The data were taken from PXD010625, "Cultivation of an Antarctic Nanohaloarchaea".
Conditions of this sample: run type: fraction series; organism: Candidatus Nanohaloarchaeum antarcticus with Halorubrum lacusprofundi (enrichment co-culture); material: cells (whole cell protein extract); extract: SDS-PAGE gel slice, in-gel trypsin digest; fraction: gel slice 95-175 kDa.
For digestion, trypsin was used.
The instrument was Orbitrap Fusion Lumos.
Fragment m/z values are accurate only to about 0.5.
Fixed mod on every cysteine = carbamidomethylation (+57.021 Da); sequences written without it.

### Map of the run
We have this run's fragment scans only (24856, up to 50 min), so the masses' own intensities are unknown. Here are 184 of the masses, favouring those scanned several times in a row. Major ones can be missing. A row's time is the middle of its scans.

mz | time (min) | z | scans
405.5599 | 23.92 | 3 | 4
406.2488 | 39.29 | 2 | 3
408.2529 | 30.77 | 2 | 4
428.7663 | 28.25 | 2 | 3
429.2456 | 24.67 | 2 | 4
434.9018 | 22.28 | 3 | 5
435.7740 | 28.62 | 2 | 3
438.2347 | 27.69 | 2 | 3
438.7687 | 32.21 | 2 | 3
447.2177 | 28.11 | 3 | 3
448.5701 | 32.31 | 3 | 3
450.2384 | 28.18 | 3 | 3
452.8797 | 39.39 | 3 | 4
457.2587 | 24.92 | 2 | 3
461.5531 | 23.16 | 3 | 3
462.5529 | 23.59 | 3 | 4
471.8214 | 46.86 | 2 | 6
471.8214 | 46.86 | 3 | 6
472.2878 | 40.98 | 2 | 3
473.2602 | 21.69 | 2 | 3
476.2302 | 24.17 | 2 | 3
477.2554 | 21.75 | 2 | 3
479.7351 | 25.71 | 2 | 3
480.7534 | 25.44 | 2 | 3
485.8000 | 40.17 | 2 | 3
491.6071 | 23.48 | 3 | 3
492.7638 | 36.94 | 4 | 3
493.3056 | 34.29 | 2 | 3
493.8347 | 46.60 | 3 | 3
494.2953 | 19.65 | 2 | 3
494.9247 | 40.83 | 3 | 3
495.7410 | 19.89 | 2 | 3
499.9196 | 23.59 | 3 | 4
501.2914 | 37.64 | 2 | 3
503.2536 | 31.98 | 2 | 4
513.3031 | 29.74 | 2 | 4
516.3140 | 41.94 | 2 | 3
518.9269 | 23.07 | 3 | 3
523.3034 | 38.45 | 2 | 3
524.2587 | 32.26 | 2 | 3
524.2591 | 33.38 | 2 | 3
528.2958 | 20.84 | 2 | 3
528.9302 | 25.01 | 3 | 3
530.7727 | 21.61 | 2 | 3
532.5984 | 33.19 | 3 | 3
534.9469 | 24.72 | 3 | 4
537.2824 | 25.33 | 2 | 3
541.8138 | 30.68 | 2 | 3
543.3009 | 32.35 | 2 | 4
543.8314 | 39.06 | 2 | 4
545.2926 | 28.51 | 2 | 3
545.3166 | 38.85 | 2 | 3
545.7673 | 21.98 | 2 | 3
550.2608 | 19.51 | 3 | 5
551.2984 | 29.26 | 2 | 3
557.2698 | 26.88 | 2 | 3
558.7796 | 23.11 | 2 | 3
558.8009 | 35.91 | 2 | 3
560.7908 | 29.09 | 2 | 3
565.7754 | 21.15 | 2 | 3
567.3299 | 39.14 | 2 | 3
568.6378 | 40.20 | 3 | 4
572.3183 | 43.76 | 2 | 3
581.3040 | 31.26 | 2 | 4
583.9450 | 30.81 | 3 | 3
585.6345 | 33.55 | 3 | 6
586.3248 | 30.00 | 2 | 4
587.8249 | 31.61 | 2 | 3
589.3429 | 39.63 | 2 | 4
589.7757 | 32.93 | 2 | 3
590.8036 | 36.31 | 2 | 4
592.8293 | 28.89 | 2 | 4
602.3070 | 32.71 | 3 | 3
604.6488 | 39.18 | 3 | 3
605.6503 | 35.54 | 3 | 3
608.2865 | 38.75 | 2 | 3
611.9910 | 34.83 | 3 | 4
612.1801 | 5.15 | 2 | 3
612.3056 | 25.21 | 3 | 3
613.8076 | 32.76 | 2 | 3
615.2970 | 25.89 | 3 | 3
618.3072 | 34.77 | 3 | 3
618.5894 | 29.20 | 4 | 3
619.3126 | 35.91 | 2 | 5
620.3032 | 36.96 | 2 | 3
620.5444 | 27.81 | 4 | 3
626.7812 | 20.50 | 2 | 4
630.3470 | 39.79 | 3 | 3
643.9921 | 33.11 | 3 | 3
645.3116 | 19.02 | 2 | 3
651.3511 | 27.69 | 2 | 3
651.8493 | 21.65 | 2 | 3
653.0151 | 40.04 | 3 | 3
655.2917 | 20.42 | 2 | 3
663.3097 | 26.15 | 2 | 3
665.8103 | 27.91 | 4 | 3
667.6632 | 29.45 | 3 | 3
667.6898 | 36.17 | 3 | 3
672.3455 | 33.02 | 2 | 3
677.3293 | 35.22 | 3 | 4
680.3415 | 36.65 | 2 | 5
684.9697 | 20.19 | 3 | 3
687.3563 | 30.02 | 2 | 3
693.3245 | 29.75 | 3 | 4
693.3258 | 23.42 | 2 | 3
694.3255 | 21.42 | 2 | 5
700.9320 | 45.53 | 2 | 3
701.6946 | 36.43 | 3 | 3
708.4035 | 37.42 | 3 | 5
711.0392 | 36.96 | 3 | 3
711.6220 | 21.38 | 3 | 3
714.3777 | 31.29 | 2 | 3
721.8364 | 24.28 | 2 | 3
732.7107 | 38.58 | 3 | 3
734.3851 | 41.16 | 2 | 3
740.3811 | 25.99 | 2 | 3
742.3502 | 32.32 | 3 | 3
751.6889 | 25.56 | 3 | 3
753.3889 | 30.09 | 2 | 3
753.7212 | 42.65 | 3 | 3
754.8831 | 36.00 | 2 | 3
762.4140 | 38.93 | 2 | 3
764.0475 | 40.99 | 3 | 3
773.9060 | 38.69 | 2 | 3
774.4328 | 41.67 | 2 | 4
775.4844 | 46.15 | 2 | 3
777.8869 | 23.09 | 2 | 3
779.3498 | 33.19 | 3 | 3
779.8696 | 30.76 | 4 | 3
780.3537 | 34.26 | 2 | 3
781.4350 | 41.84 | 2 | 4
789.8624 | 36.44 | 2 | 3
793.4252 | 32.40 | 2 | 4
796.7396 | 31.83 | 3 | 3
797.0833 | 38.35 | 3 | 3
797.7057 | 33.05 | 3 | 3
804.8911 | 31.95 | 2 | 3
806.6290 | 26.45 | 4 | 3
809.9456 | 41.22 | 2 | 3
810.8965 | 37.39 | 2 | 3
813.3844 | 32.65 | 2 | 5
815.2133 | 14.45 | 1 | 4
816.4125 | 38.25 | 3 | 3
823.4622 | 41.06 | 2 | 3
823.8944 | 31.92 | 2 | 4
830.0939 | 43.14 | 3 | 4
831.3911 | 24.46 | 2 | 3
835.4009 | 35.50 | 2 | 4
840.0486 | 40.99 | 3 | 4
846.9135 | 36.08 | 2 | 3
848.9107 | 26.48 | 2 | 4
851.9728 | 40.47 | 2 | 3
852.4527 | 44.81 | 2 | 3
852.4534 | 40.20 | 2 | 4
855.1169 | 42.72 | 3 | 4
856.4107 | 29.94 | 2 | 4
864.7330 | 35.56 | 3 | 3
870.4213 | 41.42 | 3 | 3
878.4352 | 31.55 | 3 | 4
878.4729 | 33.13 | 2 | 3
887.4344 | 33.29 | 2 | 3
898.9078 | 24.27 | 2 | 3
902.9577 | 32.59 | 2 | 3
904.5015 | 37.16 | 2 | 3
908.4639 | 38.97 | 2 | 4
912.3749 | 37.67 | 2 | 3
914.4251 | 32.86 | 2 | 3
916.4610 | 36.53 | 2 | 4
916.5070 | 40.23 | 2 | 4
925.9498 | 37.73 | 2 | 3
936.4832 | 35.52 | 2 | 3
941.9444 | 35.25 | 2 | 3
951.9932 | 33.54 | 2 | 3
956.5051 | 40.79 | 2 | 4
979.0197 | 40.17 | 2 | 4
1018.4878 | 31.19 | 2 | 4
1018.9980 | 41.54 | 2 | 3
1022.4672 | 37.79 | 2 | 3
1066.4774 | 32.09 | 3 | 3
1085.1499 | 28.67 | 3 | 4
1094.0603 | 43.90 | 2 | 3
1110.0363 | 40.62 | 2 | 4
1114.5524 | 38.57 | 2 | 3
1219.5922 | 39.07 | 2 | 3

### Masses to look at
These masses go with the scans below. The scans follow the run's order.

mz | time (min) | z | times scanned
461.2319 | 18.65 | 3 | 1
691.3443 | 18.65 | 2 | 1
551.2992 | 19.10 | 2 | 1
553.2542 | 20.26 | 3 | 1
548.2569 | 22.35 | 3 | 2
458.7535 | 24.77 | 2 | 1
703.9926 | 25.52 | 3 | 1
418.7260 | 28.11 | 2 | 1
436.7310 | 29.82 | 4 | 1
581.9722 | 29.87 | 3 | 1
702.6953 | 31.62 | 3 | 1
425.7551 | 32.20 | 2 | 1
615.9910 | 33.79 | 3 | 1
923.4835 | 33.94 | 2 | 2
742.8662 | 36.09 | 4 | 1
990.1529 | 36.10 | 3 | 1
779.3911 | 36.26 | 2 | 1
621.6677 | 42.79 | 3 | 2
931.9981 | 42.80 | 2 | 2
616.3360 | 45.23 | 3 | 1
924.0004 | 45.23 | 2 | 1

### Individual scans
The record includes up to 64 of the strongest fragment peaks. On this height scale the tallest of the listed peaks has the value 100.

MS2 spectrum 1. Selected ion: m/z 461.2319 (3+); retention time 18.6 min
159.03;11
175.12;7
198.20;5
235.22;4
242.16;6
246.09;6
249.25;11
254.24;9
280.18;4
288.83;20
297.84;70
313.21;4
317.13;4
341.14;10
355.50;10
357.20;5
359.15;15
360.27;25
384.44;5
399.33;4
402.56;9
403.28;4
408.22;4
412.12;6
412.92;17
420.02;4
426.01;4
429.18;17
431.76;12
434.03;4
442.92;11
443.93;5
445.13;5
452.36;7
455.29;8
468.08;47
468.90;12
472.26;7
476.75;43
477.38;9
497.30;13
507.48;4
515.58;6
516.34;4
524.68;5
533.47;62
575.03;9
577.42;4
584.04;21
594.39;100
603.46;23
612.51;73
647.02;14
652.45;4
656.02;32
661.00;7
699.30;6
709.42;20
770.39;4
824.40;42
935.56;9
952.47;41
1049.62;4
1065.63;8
Proposed peptide: ASGTLQDDPHGKR
Reliability: 0.99
Also possible: none close
Assigned peaks:
175.12  y1
360.27  y3
497.30  y4
249.25  y4 2+
594.39  y5
297.84  y5 2+
709.42  y6
355.50  y6 2+
824.40  y7
412.92  y7 2+
952.47  y8
476.75  y8 2+
1065.63  y9
533.47  y9 2+
584.04  y10 2+
612.51  y11 2+
656.02  y12 2+
159.03  b2
317.13  b4
577.42  y5-NH3
575.03  y10-H2O 2+
603.46  y11-H2O 2+
647.02  y12-H2O 2+
198.20  b3-H2O
770.39  b8-H2O

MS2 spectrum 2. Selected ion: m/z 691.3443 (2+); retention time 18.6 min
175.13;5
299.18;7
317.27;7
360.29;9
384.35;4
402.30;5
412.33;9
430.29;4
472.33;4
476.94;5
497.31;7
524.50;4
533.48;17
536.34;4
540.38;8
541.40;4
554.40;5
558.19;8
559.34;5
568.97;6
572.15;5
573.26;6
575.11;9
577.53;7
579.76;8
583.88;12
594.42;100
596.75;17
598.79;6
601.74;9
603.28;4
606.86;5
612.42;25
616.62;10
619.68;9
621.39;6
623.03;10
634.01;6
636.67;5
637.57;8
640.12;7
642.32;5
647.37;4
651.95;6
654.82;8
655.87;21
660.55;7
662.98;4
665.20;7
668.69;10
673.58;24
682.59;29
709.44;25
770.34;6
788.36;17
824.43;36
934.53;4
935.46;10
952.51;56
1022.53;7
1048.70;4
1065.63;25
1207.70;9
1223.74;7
The same neutral mass as scan 1, in a different charge state and at about the same time. Shared peaks include scan 1's y7, y8, y8 2+, y9, y9 2+, y10 2+, y11 2+ and y12 2+.
Proposed peptide: ASGTLQDDPHGKR
Reliability: 0.99
Also possible: none close
Assigned peaks:
175.13  y1
360.29  y3
497.31  y4
594.42  y5
709.44  y6
824.43  y7
952.51  y8
476.94  y8 2+
1065.63  y9
533.48  y9 2+
583.88  y10 2+
1223.74  y11
612.42  y11 2+
655.87  y12 2+
317.27  b4
430.29  b5
788.36  b8
1022.53  b10
1207.70  b12
934.53  y8-H2O
935.46  y8-NH3
299.18  b4-H2O
412.33  b5-H2O
540.38  b6-H2O
770.34  b8-H2O
402.30  a5
682.59  precursor-H2O 2+

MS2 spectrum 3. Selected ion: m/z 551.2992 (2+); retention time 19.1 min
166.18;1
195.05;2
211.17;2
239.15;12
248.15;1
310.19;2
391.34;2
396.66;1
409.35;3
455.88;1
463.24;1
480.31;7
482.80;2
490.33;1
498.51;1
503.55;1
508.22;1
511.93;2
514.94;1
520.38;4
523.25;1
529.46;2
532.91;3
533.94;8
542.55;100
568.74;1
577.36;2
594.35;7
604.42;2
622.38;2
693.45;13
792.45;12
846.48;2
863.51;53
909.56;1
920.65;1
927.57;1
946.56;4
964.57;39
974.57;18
Proposed peptide: HTAVVNPHAR
Reliability: 0.99
Also possible: none close
Assigned peaks:
480.31  y4
693.45  y6
792.45  y7
863.51  y8
964.57  y9
239.15  b2
310.19  b3
409.35  b4
622.38  b6
927.57  b9
946.56  y9-H2O
542.55  precursor-H2O 2+

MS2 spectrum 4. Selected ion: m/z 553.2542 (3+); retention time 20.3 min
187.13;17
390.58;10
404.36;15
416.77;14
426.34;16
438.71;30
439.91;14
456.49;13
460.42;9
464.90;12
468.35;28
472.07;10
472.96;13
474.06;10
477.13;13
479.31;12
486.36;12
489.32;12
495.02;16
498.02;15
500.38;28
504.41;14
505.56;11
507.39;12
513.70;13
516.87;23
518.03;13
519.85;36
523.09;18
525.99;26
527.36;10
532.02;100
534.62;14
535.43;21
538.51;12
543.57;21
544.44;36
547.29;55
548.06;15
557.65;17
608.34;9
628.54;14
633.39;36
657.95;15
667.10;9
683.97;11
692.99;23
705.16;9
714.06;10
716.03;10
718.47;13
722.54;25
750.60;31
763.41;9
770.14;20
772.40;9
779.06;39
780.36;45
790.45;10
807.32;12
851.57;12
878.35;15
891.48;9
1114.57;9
Proposed peptide: TGDEKM(ox)EAFNDRTK
Reliability: 0.99
Also possible: none close
Assigned peaks:
633.39  y5
780.36  y6
851.57  y7
426.34  y7 2+
628.54  y10 2+
692.99  y11 2+
750.60  y12 2+
779.06  y13 2+
519.85  y13 3+
807.32  b7
878.35  b8
763.41  y6-NH3
404.36  y3 or b7 2+
547.29  precursor-H2O 3+

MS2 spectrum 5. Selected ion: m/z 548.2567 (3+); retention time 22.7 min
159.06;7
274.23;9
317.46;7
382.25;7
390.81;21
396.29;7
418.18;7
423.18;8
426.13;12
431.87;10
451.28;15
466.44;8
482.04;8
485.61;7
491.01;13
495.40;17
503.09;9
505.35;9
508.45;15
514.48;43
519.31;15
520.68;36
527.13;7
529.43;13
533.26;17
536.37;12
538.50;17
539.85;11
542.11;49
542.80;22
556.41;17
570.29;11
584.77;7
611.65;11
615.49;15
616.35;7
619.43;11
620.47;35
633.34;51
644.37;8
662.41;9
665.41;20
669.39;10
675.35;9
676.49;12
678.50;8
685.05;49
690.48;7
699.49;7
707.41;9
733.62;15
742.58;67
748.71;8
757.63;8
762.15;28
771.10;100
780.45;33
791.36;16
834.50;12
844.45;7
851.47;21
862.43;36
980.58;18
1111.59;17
Proposed peptide: TGDEKMEAFNDRTK selected as M+1
Reliability: 0.99
Also possible: none close
Assigned peaks:
519.31  y4
633.34  y5
317.46  y5 2+
780.45  y6
390.81  y6 2+
851.47  y7
426.13  y7 2+
980.58  y8
491.01  y8 2+
1111.59  y9
556.41  y9 2+
620.47  y10 2+
685.05  y11 2+
742.58  y12 2+
495.40  y12 3+
771.10  y13 2+
514.48  y13 3+
159.06  b2
274.23  b3
662.41  b6
791.36  b7
396.29  b7 2+
862.43  b8
431.87  b8 2+
505.35  b9 2+
748.71  b13 2+
644.37  b6-H2O
844.45  b8-H2O
542.11  precursor-H2O 3+

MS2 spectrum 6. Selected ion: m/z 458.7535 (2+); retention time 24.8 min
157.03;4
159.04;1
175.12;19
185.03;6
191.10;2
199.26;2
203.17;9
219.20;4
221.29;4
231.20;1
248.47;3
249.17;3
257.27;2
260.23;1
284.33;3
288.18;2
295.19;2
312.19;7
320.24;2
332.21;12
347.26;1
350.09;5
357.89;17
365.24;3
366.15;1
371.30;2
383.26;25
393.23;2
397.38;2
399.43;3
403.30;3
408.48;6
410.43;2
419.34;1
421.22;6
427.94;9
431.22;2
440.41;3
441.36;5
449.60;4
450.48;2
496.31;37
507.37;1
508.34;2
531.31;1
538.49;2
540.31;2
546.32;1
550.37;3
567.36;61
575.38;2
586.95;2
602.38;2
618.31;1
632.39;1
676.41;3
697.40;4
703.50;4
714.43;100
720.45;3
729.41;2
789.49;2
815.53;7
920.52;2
Proposed peptide: TTFAIAHR
Reliability: 0.99
Also possible: none close
Assigned peaks:
312.19  y2
383.26  y3
496.31  y4
567.36  y5
284.33  y5 2+
714.43  y6
357.89  y6 2+
815.53  y7
203.17  b2
350.09  b3
421.22  b4
157.03  y1-H2O
365.24  y3-H2O
550.37  y5-NH3
697.40  y6-NH3
185.03  b2-H2O
332.21  b3-H2O
403.30  b4-H2O
175.12  y1 or a2

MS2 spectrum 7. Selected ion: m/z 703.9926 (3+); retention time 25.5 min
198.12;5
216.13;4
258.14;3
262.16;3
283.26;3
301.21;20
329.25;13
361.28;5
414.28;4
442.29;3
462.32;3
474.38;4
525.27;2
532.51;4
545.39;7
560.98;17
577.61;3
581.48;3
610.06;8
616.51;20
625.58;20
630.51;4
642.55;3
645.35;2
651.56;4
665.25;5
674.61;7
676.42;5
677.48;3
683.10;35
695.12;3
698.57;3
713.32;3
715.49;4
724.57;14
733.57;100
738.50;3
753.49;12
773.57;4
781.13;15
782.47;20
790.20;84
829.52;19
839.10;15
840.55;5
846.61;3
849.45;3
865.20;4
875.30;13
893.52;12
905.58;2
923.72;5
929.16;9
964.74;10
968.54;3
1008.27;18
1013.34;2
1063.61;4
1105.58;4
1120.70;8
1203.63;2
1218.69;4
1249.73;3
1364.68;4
Proposed peptide: no reliable match

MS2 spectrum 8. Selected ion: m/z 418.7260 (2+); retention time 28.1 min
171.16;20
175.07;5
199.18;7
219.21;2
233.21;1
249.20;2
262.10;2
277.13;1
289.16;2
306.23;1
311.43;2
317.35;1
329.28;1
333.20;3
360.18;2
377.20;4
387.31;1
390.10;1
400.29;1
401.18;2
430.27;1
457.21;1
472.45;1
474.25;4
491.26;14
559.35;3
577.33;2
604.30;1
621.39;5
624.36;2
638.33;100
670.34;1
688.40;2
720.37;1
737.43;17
Proposed peptide: VVFNAMR
Reliability: 0.99
Also possible: none close
Assigned peaks:
175.07  y1
377.20  y3
491.26  y4
638.33  y5
737.43  y6
199.18  b2
289.16  y2-NH3
360.18  y3-NH3
474.25  y4-NH3
621.39  y5-NH3
171.16  a2

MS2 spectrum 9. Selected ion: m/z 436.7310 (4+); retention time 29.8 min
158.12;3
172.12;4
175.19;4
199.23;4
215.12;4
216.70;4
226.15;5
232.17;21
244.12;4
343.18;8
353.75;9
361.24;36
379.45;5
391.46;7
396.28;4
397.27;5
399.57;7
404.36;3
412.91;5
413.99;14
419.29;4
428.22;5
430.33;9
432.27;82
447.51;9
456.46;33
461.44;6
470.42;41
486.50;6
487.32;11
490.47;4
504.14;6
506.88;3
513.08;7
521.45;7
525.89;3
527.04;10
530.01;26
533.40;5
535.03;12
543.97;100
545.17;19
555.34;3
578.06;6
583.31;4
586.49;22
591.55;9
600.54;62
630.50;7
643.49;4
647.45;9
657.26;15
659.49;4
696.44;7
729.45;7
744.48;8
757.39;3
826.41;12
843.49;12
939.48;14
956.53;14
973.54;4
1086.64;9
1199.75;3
Proposed peptide: DKSKDDHLFLLAEGR
Reliability: 0.99
Also possible: none close
Assigned peaks:
175.19  y1
232.17  y2
361.24  y3
432.27  y4
216.70  y4 2+
643.49  y11 2+
244.12  b2
826.41  b7
413.99  b7 2+
939.48  b8
470.42  b8 2+
1086.64  b9
543.97  b9 2+
1199.75  b10
600.54  b10 2+
657.26  b11 2+
158.12  y1-NH3
215.12  y2-NH3
343.18  y3-H2O
226.15  b2-H2O
535.03  b9-H2O 2+
591.55  b10-H2O 2+

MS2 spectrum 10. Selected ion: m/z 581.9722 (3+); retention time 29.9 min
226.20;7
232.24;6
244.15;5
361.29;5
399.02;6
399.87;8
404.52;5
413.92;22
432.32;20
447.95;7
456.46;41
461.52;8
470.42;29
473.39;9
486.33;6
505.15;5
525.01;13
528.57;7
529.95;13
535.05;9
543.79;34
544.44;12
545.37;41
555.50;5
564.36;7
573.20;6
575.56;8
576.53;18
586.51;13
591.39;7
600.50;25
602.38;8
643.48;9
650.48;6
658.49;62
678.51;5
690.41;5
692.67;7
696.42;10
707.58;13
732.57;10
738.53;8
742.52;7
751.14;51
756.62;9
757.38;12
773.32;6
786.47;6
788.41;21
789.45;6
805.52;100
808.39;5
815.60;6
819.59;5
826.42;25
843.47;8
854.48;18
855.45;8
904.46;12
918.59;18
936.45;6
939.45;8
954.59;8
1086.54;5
Same neutral mass as scan 9, at another charge and at about the same time. The peaks in common include that scan's b8 2+, b9, b9 2+, b10 2+, y2, y3, y4 and y11 2+.
Proposed peptide: DKSKDDHLFLLAEGR
Reliability: 0.99
Also possible: none close
Assigned peaks:
232.24  y2
361.29  y3
432.32  y4
545.37  y5
658.49  y6
805.52  y7
918.59  y8
528.57  y9 2+
643.48  y11 2+
707.58  y12 2+
751.14  y13 2+
244.15  b2
826.42  b7
413.92  b7 2+
939.45  b8
470.42  b8 2+
1086.54  b9
543.79  b9 2+
600.50  b10 2+
692.67  b12 2+
757.38  b13 2+
226.20  b2-H2O
808.39  b7-H2O
461.52  b8-H2O 2+
535.05  b9-H2O 2+
591.39  b10-H2O 2+

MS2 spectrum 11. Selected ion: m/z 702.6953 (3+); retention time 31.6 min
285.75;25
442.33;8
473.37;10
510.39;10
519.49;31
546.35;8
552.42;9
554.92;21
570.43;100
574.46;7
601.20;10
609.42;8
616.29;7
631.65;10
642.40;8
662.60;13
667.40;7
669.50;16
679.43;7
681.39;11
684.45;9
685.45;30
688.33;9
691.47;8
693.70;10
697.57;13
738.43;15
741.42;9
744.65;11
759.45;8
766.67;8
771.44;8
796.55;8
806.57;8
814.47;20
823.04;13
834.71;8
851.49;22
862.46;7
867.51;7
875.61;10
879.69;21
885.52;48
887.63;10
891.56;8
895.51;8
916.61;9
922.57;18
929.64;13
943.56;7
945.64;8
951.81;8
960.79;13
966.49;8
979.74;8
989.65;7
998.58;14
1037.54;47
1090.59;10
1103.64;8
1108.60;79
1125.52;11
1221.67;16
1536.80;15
Proposed peptide: AATLHDELADALAEDPPKTK
Reliability: 0.99
Also possible: none close
Assigned peaks:
473.37  y4
570.43  y5
285.75  y5 2+
685.45  y6
814.47  y7
885.52  y8
998.58  y9
875.61  y16 2+
679.43  y19 3+
609.42  b6
738.43  b7
851.49  b8
922.57  b9
1037.54  b10
519.49  b10 2+
1108.60  b11
554.92  b11 2+
1221.67  b12
1536.80  b15
552.42  y5-H2O
667.40  y6-H2O
796.55  y7-H2O
867.51  y8-H2O
510.39  b10-H2O 2+
1090.59  b11-H2O

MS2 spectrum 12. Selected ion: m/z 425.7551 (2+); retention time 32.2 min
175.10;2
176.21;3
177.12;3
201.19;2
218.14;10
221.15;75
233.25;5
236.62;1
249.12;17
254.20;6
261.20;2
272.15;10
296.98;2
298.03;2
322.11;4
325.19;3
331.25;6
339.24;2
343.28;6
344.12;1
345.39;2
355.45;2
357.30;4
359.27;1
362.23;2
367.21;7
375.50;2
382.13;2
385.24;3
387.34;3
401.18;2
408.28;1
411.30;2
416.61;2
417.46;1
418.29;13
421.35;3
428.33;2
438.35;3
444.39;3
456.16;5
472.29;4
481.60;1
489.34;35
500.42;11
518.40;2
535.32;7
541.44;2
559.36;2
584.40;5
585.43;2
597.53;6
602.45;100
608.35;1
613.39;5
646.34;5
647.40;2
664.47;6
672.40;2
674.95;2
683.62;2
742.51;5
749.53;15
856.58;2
Proposed peptide: TFLASLAK
Reliability: 0.99
Also possible: none close
Assigned peaks:
218.14  y2
331.25  y3
418.29  y4
489.34  y5
602.45  y6
749.53  y7
249.12  b2
362.23  b3
201.19  y2-NH3
472.29  y5-NH3
584.40  y6-H2O
221.15  a2

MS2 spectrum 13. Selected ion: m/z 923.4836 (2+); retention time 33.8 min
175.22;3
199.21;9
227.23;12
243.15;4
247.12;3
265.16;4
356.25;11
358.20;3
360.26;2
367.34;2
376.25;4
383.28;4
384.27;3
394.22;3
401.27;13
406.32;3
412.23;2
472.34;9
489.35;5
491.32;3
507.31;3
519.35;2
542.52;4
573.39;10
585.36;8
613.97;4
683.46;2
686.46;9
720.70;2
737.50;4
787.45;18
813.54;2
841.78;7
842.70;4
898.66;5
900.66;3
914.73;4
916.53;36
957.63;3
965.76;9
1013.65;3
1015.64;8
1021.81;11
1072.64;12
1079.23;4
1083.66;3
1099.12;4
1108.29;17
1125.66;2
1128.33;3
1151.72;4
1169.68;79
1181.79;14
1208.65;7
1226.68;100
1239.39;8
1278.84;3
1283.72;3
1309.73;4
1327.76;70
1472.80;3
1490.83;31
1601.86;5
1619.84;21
Proposed peptide: no confident match

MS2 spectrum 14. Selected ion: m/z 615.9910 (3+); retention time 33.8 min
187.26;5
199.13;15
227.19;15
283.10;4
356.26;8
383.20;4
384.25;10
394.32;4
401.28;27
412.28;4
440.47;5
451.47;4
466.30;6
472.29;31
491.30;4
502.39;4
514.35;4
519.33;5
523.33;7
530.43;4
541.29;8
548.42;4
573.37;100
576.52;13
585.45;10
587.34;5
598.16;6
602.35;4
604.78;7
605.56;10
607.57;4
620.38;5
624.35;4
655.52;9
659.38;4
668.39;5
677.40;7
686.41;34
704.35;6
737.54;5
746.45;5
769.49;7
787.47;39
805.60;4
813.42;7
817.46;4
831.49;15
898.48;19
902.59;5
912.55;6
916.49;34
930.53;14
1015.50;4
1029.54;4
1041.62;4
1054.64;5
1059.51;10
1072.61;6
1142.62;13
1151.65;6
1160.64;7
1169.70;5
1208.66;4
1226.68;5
Proposed peptide: no reliable match

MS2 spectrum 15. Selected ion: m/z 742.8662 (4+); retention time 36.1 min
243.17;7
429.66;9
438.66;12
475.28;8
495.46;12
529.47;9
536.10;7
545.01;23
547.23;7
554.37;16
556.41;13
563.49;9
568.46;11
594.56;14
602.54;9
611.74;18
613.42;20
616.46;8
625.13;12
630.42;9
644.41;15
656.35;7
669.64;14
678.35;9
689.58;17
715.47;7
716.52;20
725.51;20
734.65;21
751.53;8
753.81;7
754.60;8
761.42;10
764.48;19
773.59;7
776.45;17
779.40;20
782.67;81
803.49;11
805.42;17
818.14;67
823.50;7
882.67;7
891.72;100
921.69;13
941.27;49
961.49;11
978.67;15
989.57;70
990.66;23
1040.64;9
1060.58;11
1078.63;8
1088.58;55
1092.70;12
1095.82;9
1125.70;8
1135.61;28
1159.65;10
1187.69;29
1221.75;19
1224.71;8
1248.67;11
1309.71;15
Proposed peptide: YRENDTPLVVFAGEELGTGSSRDWAAK
Reliability: 0.99
Also possible: none close
Assigned peaks:
475.28  y4
1078.63  y10
1135.61  y11
568.46  y11 2+
1248.67  y12
689.58  y13 2+
753.81  y14 2+
782.67  y15 2+
818.14  y16 2+
891.72  y17 2+
941.27  y18 2+
1095.82  y21 2+
764.48  y22 3+
678.35  b5
779.40  b6
438.66  b7 2+
989.57  b8
495.46  b8 2+
1088.58  b9
545.01  b9 2+
1187.69  b10
594.56  b10 2+
773.59  y15-H2O 2+
882.67  y17-H2O 2+
761.42  b6-H2O
961.49  a8
1159.65  a10
1060.58  y10-H2O or a9

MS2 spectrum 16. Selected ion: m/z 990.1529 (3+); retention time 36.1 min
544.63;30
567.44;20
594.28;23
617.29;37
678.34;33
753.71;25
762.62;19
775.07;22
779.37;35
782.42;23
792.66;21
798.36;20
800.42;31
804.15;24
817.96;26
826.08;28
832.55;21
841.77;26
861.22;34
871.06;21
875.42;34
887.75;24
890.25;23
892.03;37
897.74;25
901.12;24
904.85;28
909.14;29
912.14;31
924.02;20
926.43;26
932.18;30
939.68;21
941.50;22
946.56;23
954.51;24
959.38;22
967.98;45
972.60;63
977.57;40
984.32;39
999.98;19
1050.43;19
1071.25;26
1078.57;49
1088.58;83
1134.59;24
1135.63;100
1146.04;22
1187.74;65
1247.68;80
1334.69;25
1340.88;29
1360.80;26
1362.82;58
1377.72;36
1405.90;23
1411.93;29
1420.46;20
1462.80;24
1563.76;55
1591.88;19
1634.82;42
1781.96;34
Same neutral mass as scan 15, at another charge and at about the same time. Shared peaks include that scan's b9, b10, b10 2+, y10, y11, y14 2+, y15 2+ and y16 2+.
Proposed peptide: YRENDTPLVVFAGEELGTGSSRDWAAK
Reliability: 0.99
Also possible: none close
Assigned peaks:
977.57  y9
1078.57  y10
1135.63  y11
1377.72  y13
753.71  y14 2+
1563.76  y15
782.42  y15 2+
1634.82  y16
817.96  y16 2+
1781.96  y17
1146.04  y22 2+
678.34  b5
779.37  b6
1088.58  b9
1187.74  b10
594.28  b10 2+
1334.69  b11
1405.90  b12
1462.80  b13
1591.88  b14
861.22  b15 2+
1247.68  b23 2+
1340.88  b24 2+
1411.93  b26 2+
932.18  y18-H2O 2+
984.32  precursor-H2O 3+

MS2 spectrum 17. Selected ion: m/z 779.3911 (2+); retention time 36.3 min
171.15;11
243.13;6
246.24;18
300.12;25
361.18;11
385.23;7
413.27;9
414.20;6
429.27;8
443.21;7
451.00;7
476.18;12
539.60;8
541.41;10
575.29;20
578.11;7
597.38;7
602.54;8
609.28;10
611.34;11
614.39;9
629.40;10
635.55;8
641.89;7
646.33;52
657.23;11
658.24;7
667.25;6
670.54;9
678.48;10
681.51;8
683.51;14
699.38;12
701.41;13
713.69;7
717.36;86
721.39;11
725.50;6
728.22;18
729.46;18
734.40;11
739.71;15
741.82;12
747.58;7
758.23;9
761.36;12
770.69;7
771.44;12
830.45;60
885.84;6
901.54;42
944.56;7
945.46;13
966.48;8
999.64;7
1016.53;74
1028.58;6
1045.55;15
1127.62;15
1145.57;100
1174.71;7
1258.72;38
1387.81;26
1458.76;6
Proposed peptide: VAELEDALAAVDDAR
Reliability: 0.99
Also possible: none close
Assigned peaks:
246.24  y2
361.18  y3
476.18  y4
575.29  y5
646.33  y6
717.36  y7
830.45  y8
901.54  y9
1016.53  y10
1145.57  y11
1258.72  y12
1387.81  y13
1458.76  y14
171.15  b2
300.12  b3
413.27  b4
657.23  b6
728.22  b7
699.38  y7-H2O
999.64  y10-NH3
1127.62  y11-H2O
966.48  b10-NH3
385.23  a4
629.40  a6 or y6-NH3

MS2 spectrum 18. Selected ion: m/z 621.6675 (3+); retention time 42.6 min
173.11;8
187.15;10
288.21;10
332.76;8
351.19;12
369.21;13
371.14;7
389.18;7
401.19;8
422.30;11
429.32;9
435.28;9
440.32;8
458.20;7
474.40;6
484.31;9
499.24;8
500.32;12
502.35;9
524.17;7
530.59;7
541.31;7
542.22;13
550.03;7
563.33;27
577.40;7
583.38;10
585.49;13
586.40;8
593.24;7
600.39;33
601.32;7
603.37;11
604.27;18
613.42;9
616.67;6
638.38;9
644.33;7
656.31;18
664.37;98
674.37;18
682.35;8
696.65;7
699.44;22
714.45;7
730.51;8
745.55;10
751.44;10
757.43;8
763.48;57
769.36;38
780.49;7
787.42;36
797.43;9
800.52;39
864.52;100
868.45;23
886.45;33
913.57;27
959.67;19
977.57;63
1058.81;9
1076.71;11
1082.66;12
Proposed peptide: EGVTATDLVLTVTQM(ox)LR
Reliability: 0.99
Also possible: none close
Assigned peaks:
288.21  y2
435.28  y3
563.33  y4
664.37  y5
332.76  y5 2+
763.48  y6
864.52  y7
977.57  y8
1076.71  y9
187.15  b2
458.20  b5
674.37  b7
787.42  b8
886.45  b9
500.32  b10 2+
600.39  b12 2+
780.49  y14-H2O 2+
369.21  b4-H2O
440.32  b5-H2O
541.31  b6-H2O
656.31  b7-H2O
769.36  b8-H2O
868.45  b9-H2O
1082.66  b11-H2O

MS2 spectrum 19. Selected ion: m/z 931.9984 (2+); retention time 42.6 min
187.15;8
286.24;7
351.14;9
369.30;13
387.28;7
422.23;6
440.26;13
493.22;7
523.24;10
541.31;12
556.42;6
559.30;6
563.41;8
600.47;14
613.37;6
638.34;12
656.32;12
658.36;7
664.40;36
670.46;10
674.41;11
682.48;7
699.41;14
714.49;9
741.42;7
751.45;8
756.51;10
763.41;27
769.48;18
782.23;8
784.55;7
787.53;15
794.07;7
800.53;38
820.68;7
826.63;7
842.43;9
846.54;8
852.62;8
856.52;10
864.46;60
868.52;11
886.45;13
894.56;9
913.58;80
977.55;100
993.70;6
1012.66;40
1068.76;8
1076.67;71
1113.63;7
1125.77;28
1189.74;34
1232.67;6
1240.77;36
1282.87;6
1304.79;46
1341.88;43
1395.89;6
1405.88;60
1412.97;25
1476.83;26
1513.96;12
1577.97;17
The same neutral mass as scan 18, at another charge and at about the same time. The peaks in common include scan 18's b8, b9, y4, y5, y6, y7, y8 and y9.
Proposed peptide: EGVTATDLVLTVTQM(ox)LR
Reliability: 0.99
Also possible: none close
Assigned peaks:
563.41  y4
664.40  y5
763.41  y6
864.46  y7
977.55  y8
1076.67  y9
1189.74  y10
1304.79  y11
1405.88  y12
1476.83  y13
1577.97  y14
187.15  b2
286.24  b3
387.28  b4
559.30  b6
674.41  b7
787.53  b8
886.45  b9
846.54  y7-H2O
369.30  b4-H2O
440.26  b5-H2O
541.31  b6-H2O
656.32  b7-H2O
769.48  b8-H2O
868.52  b9-H2O
1282.87  b13-H2O

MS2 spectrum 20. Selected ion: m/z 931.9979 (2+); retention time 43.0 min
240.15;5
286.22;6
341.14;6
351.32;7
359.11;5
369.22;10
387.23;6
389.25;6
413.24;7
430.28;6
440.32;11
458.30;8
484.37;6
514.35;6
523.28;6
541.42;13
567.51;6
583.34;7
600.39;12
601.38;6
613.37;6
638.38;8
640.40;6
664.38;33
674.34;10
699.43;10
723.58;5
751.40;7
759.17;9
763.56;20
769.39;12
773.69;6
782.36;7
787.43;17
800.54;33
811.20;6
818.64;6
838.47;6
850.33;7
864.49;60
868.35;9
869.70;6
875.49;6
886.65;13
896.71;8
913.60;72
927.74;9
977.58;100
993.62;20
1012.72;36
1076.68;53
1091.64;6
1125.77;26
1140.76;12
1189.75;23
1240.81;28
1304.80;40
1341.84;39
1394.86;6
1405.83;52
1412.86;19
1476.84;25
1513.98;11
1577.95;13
The same neutral mass as scan 18, in a different charge state and at about the same time. Shared peaks include that scan's b7, b8, b9, y5, y6, y7, y8 and y9.
Proposed peptide: EGVTATDLVLTVTQM(ox)LR
Reliability: 0.99
Also possible: none close
Assigned peaks:
664.38  y5
763.56  y6
864.49  y7
977.58  y8
1076.68  y9
1189.75  y10
1304.80  y11
1405.83  y12
1476.84  y13
1577.95  y14
286.22  b3
387.23  b4
458.30  b5
674.34  b7
787.43  b8
886.65  b9
369.22  b4-H2O
440.32  b5-H2O
541.42  b6-H2O
769.39  b8-H2O
359.11  a4
430.28  a5

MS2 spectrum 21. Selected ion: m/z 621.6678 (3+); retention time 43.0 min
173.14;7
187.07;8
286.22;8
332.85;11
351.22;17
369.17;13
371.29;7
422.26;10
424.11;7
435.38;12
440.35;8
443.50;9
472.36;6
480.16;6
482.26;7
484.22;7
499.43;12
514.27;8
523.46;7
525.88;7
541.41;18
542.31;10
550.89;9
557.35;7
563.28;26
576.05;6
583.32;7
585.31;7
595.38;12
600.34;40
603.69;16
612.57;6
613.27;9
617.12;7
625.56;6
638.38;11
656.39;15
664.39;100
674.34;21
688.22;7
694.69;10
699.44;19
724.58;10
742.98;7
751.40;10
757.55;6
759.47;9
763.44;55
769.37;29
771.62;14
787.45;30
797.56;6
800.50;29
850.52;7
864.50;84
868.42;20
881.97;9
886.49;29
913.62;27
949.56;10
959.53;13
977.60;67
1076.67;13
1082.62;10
Same neutral mass as scan 20, in a different charge state and at about the same time. Shared peaks include scan 20's b7, b8, b9, y5, y6, y7, y8 and y9.
Proposed peptide: EGVTATDLVLTVTQM(ox)LR
Reliability: 0.99
Also possible: none close
Assigned peaks:
563.28  y4
664.39  y5
332.85  y5 2+
763.44  y6
864.50  y7
977.60  y8
1076.67  y9
595.38  y10 2+
187.07  b2
286.22  b3
674.34  b7
787.45  b8
886.49  b9
550.89  b11 2+
600.34  b12 2+
959.53  y8-H2O
369.17  b4-H2O
440.35  b5-H2O
656.39  b7-H2O
769.37  b8-H2O
1082.62  b11-H2O

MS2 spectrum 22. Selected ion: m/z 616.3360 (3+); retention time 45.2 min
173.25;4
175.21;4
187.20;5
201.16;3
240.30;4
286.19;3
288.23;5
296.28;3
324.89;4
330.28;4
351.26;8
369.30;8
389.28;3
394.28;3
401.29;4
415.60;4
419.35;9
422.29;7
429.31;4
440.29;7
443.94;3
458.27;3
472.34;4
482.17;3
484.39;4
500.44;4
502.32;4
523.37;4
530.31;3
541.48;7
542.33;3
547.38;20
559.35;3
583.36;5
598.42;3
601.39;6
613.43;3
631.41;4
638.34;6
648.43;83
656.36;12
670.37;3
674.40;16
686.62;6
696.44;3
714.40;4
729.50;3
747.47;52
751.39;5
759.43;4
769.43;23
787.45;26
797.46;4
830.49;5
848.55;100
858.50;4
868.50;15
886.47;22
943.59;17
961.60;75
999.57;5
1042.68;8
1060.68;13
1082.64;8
Relative to scan 18, this peptide measures about 15.99 Da lighter. Shared peaks include scan 18's b2, b5, b7, b8, b9, b10 2+ and y2. Moved by the same mass: that scan's y3 to 419.35, y4 to 547.38, y5 to 648.43, y6 to 747.47, y7 to 848.55.
Proposed peptide: EGVTATDLVLTVTQMLR
Reliability: 0.99
Also possible: none close
Assigned peaks:
175.21  y1
288.23  y2
419.35  y3
547.38  y4
648.43  y5
747.47  y6
848.55  y7
961.60  y8
1060.68  y9
187.20  b2
286.19  b3
458.27  b5
559.35  b6
674.40  b7
787.45  b8
394.28  b8 2+
886.47  b9
443.94  b9 2+
999.57  b10
500.44  b10 2+
401.29  y3-H2O
530.31  y4-NH3
631.41  y5-NH3
729.50  y6-H2O
830.49  y7-H2O
943.59  y8-H2O
1042.68  y9-H2O
369.30  b4-H2O
440.29  b5-H2O
656.36  b7-H2O
769.43  b8-H2O
868.50  b9-H2O
1082.64  b11-H2O

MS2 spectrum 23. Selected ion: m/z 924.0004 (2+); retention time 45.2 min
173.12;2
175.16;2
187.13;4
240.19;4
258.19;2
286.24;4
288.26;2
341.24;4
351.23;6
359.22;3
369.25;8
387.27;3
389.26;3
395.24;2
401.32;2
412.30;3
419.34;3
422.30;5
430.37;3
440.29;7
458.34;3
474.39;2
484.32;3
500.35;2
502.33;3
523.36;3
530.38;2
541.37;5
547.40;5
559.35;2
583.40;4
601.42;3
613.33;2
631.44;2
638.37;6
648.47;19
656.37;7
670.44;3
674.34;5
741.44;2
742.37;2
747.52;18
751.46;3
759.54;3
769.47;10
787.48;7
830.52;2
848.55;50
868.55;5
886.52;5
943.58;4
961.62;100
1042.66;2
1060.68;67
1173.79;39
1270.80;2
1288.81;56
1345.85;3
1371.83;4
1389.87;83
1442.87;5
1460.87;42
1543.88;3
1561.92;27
Same neutral mass as scan 22, in a different charge state and at about the same time. Shared peaks include that scan's y2, y3, y4, y5, y6, y7, y8 and y9.
Proposed peptide: EGVTATDLVLTVTQMLR
Reliability: 0.99
Also possible: none close
Assigned peaks:
175.16  y1
288.26  y2
419.34  y3
547.40  y4
648.47  y5
747.52  y6
848.55  y7
961.62  y8
1060.68  y9
1173.79  y10
1288.81  y11
1389.87  y12
1460.87  y13
1561.92  y14
187.13  b2
286.24  b3
387.27  b4
458.34  b5
559.35  b6
674.34  b7
787.48  b8
886.52  b9
401.32  y3-H2O
530.38  y4-NH3
631.44  y5-NH3
830.52  y7-H2O
943.58  y8-H2O
1042.66  y9-H2O
1270.80  y11-H2O
1371.83  y12-H2O
1442.87  y13-H2O
1543.88  y14-H2O
369.25  b4-H2O
440.29  b5-H2O
541.37  b6-H2O
656.37  b7-H2O
769.47  b8-H2O
868.55  b9-H2O
258.19  a3
359.22  a4
430.37  a5
759.54  a8

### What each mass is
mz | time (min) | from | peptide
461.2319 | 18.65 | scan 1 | ASGTLQDDPHGKR
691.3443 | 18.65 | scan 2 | ASGTLQDDPHGKR
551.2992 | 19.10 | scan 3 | HTAVVNPHAR
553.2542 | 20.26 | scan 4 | TGDEKM(ox)EAFNDRTK
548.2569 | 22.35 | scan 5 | TGDEKMEAFNDRTK selected as M+1
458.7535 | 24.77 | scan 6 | TTFAIAHR
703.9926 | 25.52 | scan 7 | not assigned
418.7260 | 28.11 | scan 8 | VVFNAMR
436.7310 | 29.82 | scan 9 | DKSKDDHLFLLAEGR
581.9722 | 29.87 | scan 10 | DKSKDDHLFLLAEGR
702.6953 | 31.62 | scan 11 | AATLHDELADALAEDPPKTK
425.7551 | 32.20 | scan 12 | TFLASLAK
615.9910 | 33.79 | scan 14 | not assigned
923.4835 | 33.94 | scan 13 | not assigned
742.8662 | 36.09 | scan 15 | YRENDTPLVVFAGEELGTGSSRDWAAK
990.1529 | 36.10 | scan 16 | YRENDTPLVVFAGEELGTGSSRDWAAK
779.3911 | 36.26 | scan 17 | VAELEDALAAVDDAR
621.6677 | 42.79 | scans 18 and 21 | EGVTATDLVLTVTQM(ox)LR
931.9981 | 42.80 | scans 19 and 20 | EGVTATDLVLTVTQM(ox)LR
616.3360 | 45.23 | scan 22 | EGVTATDLVLTVTQMLR
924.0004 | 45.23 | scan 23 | EGVTATDLVLTVTQMLR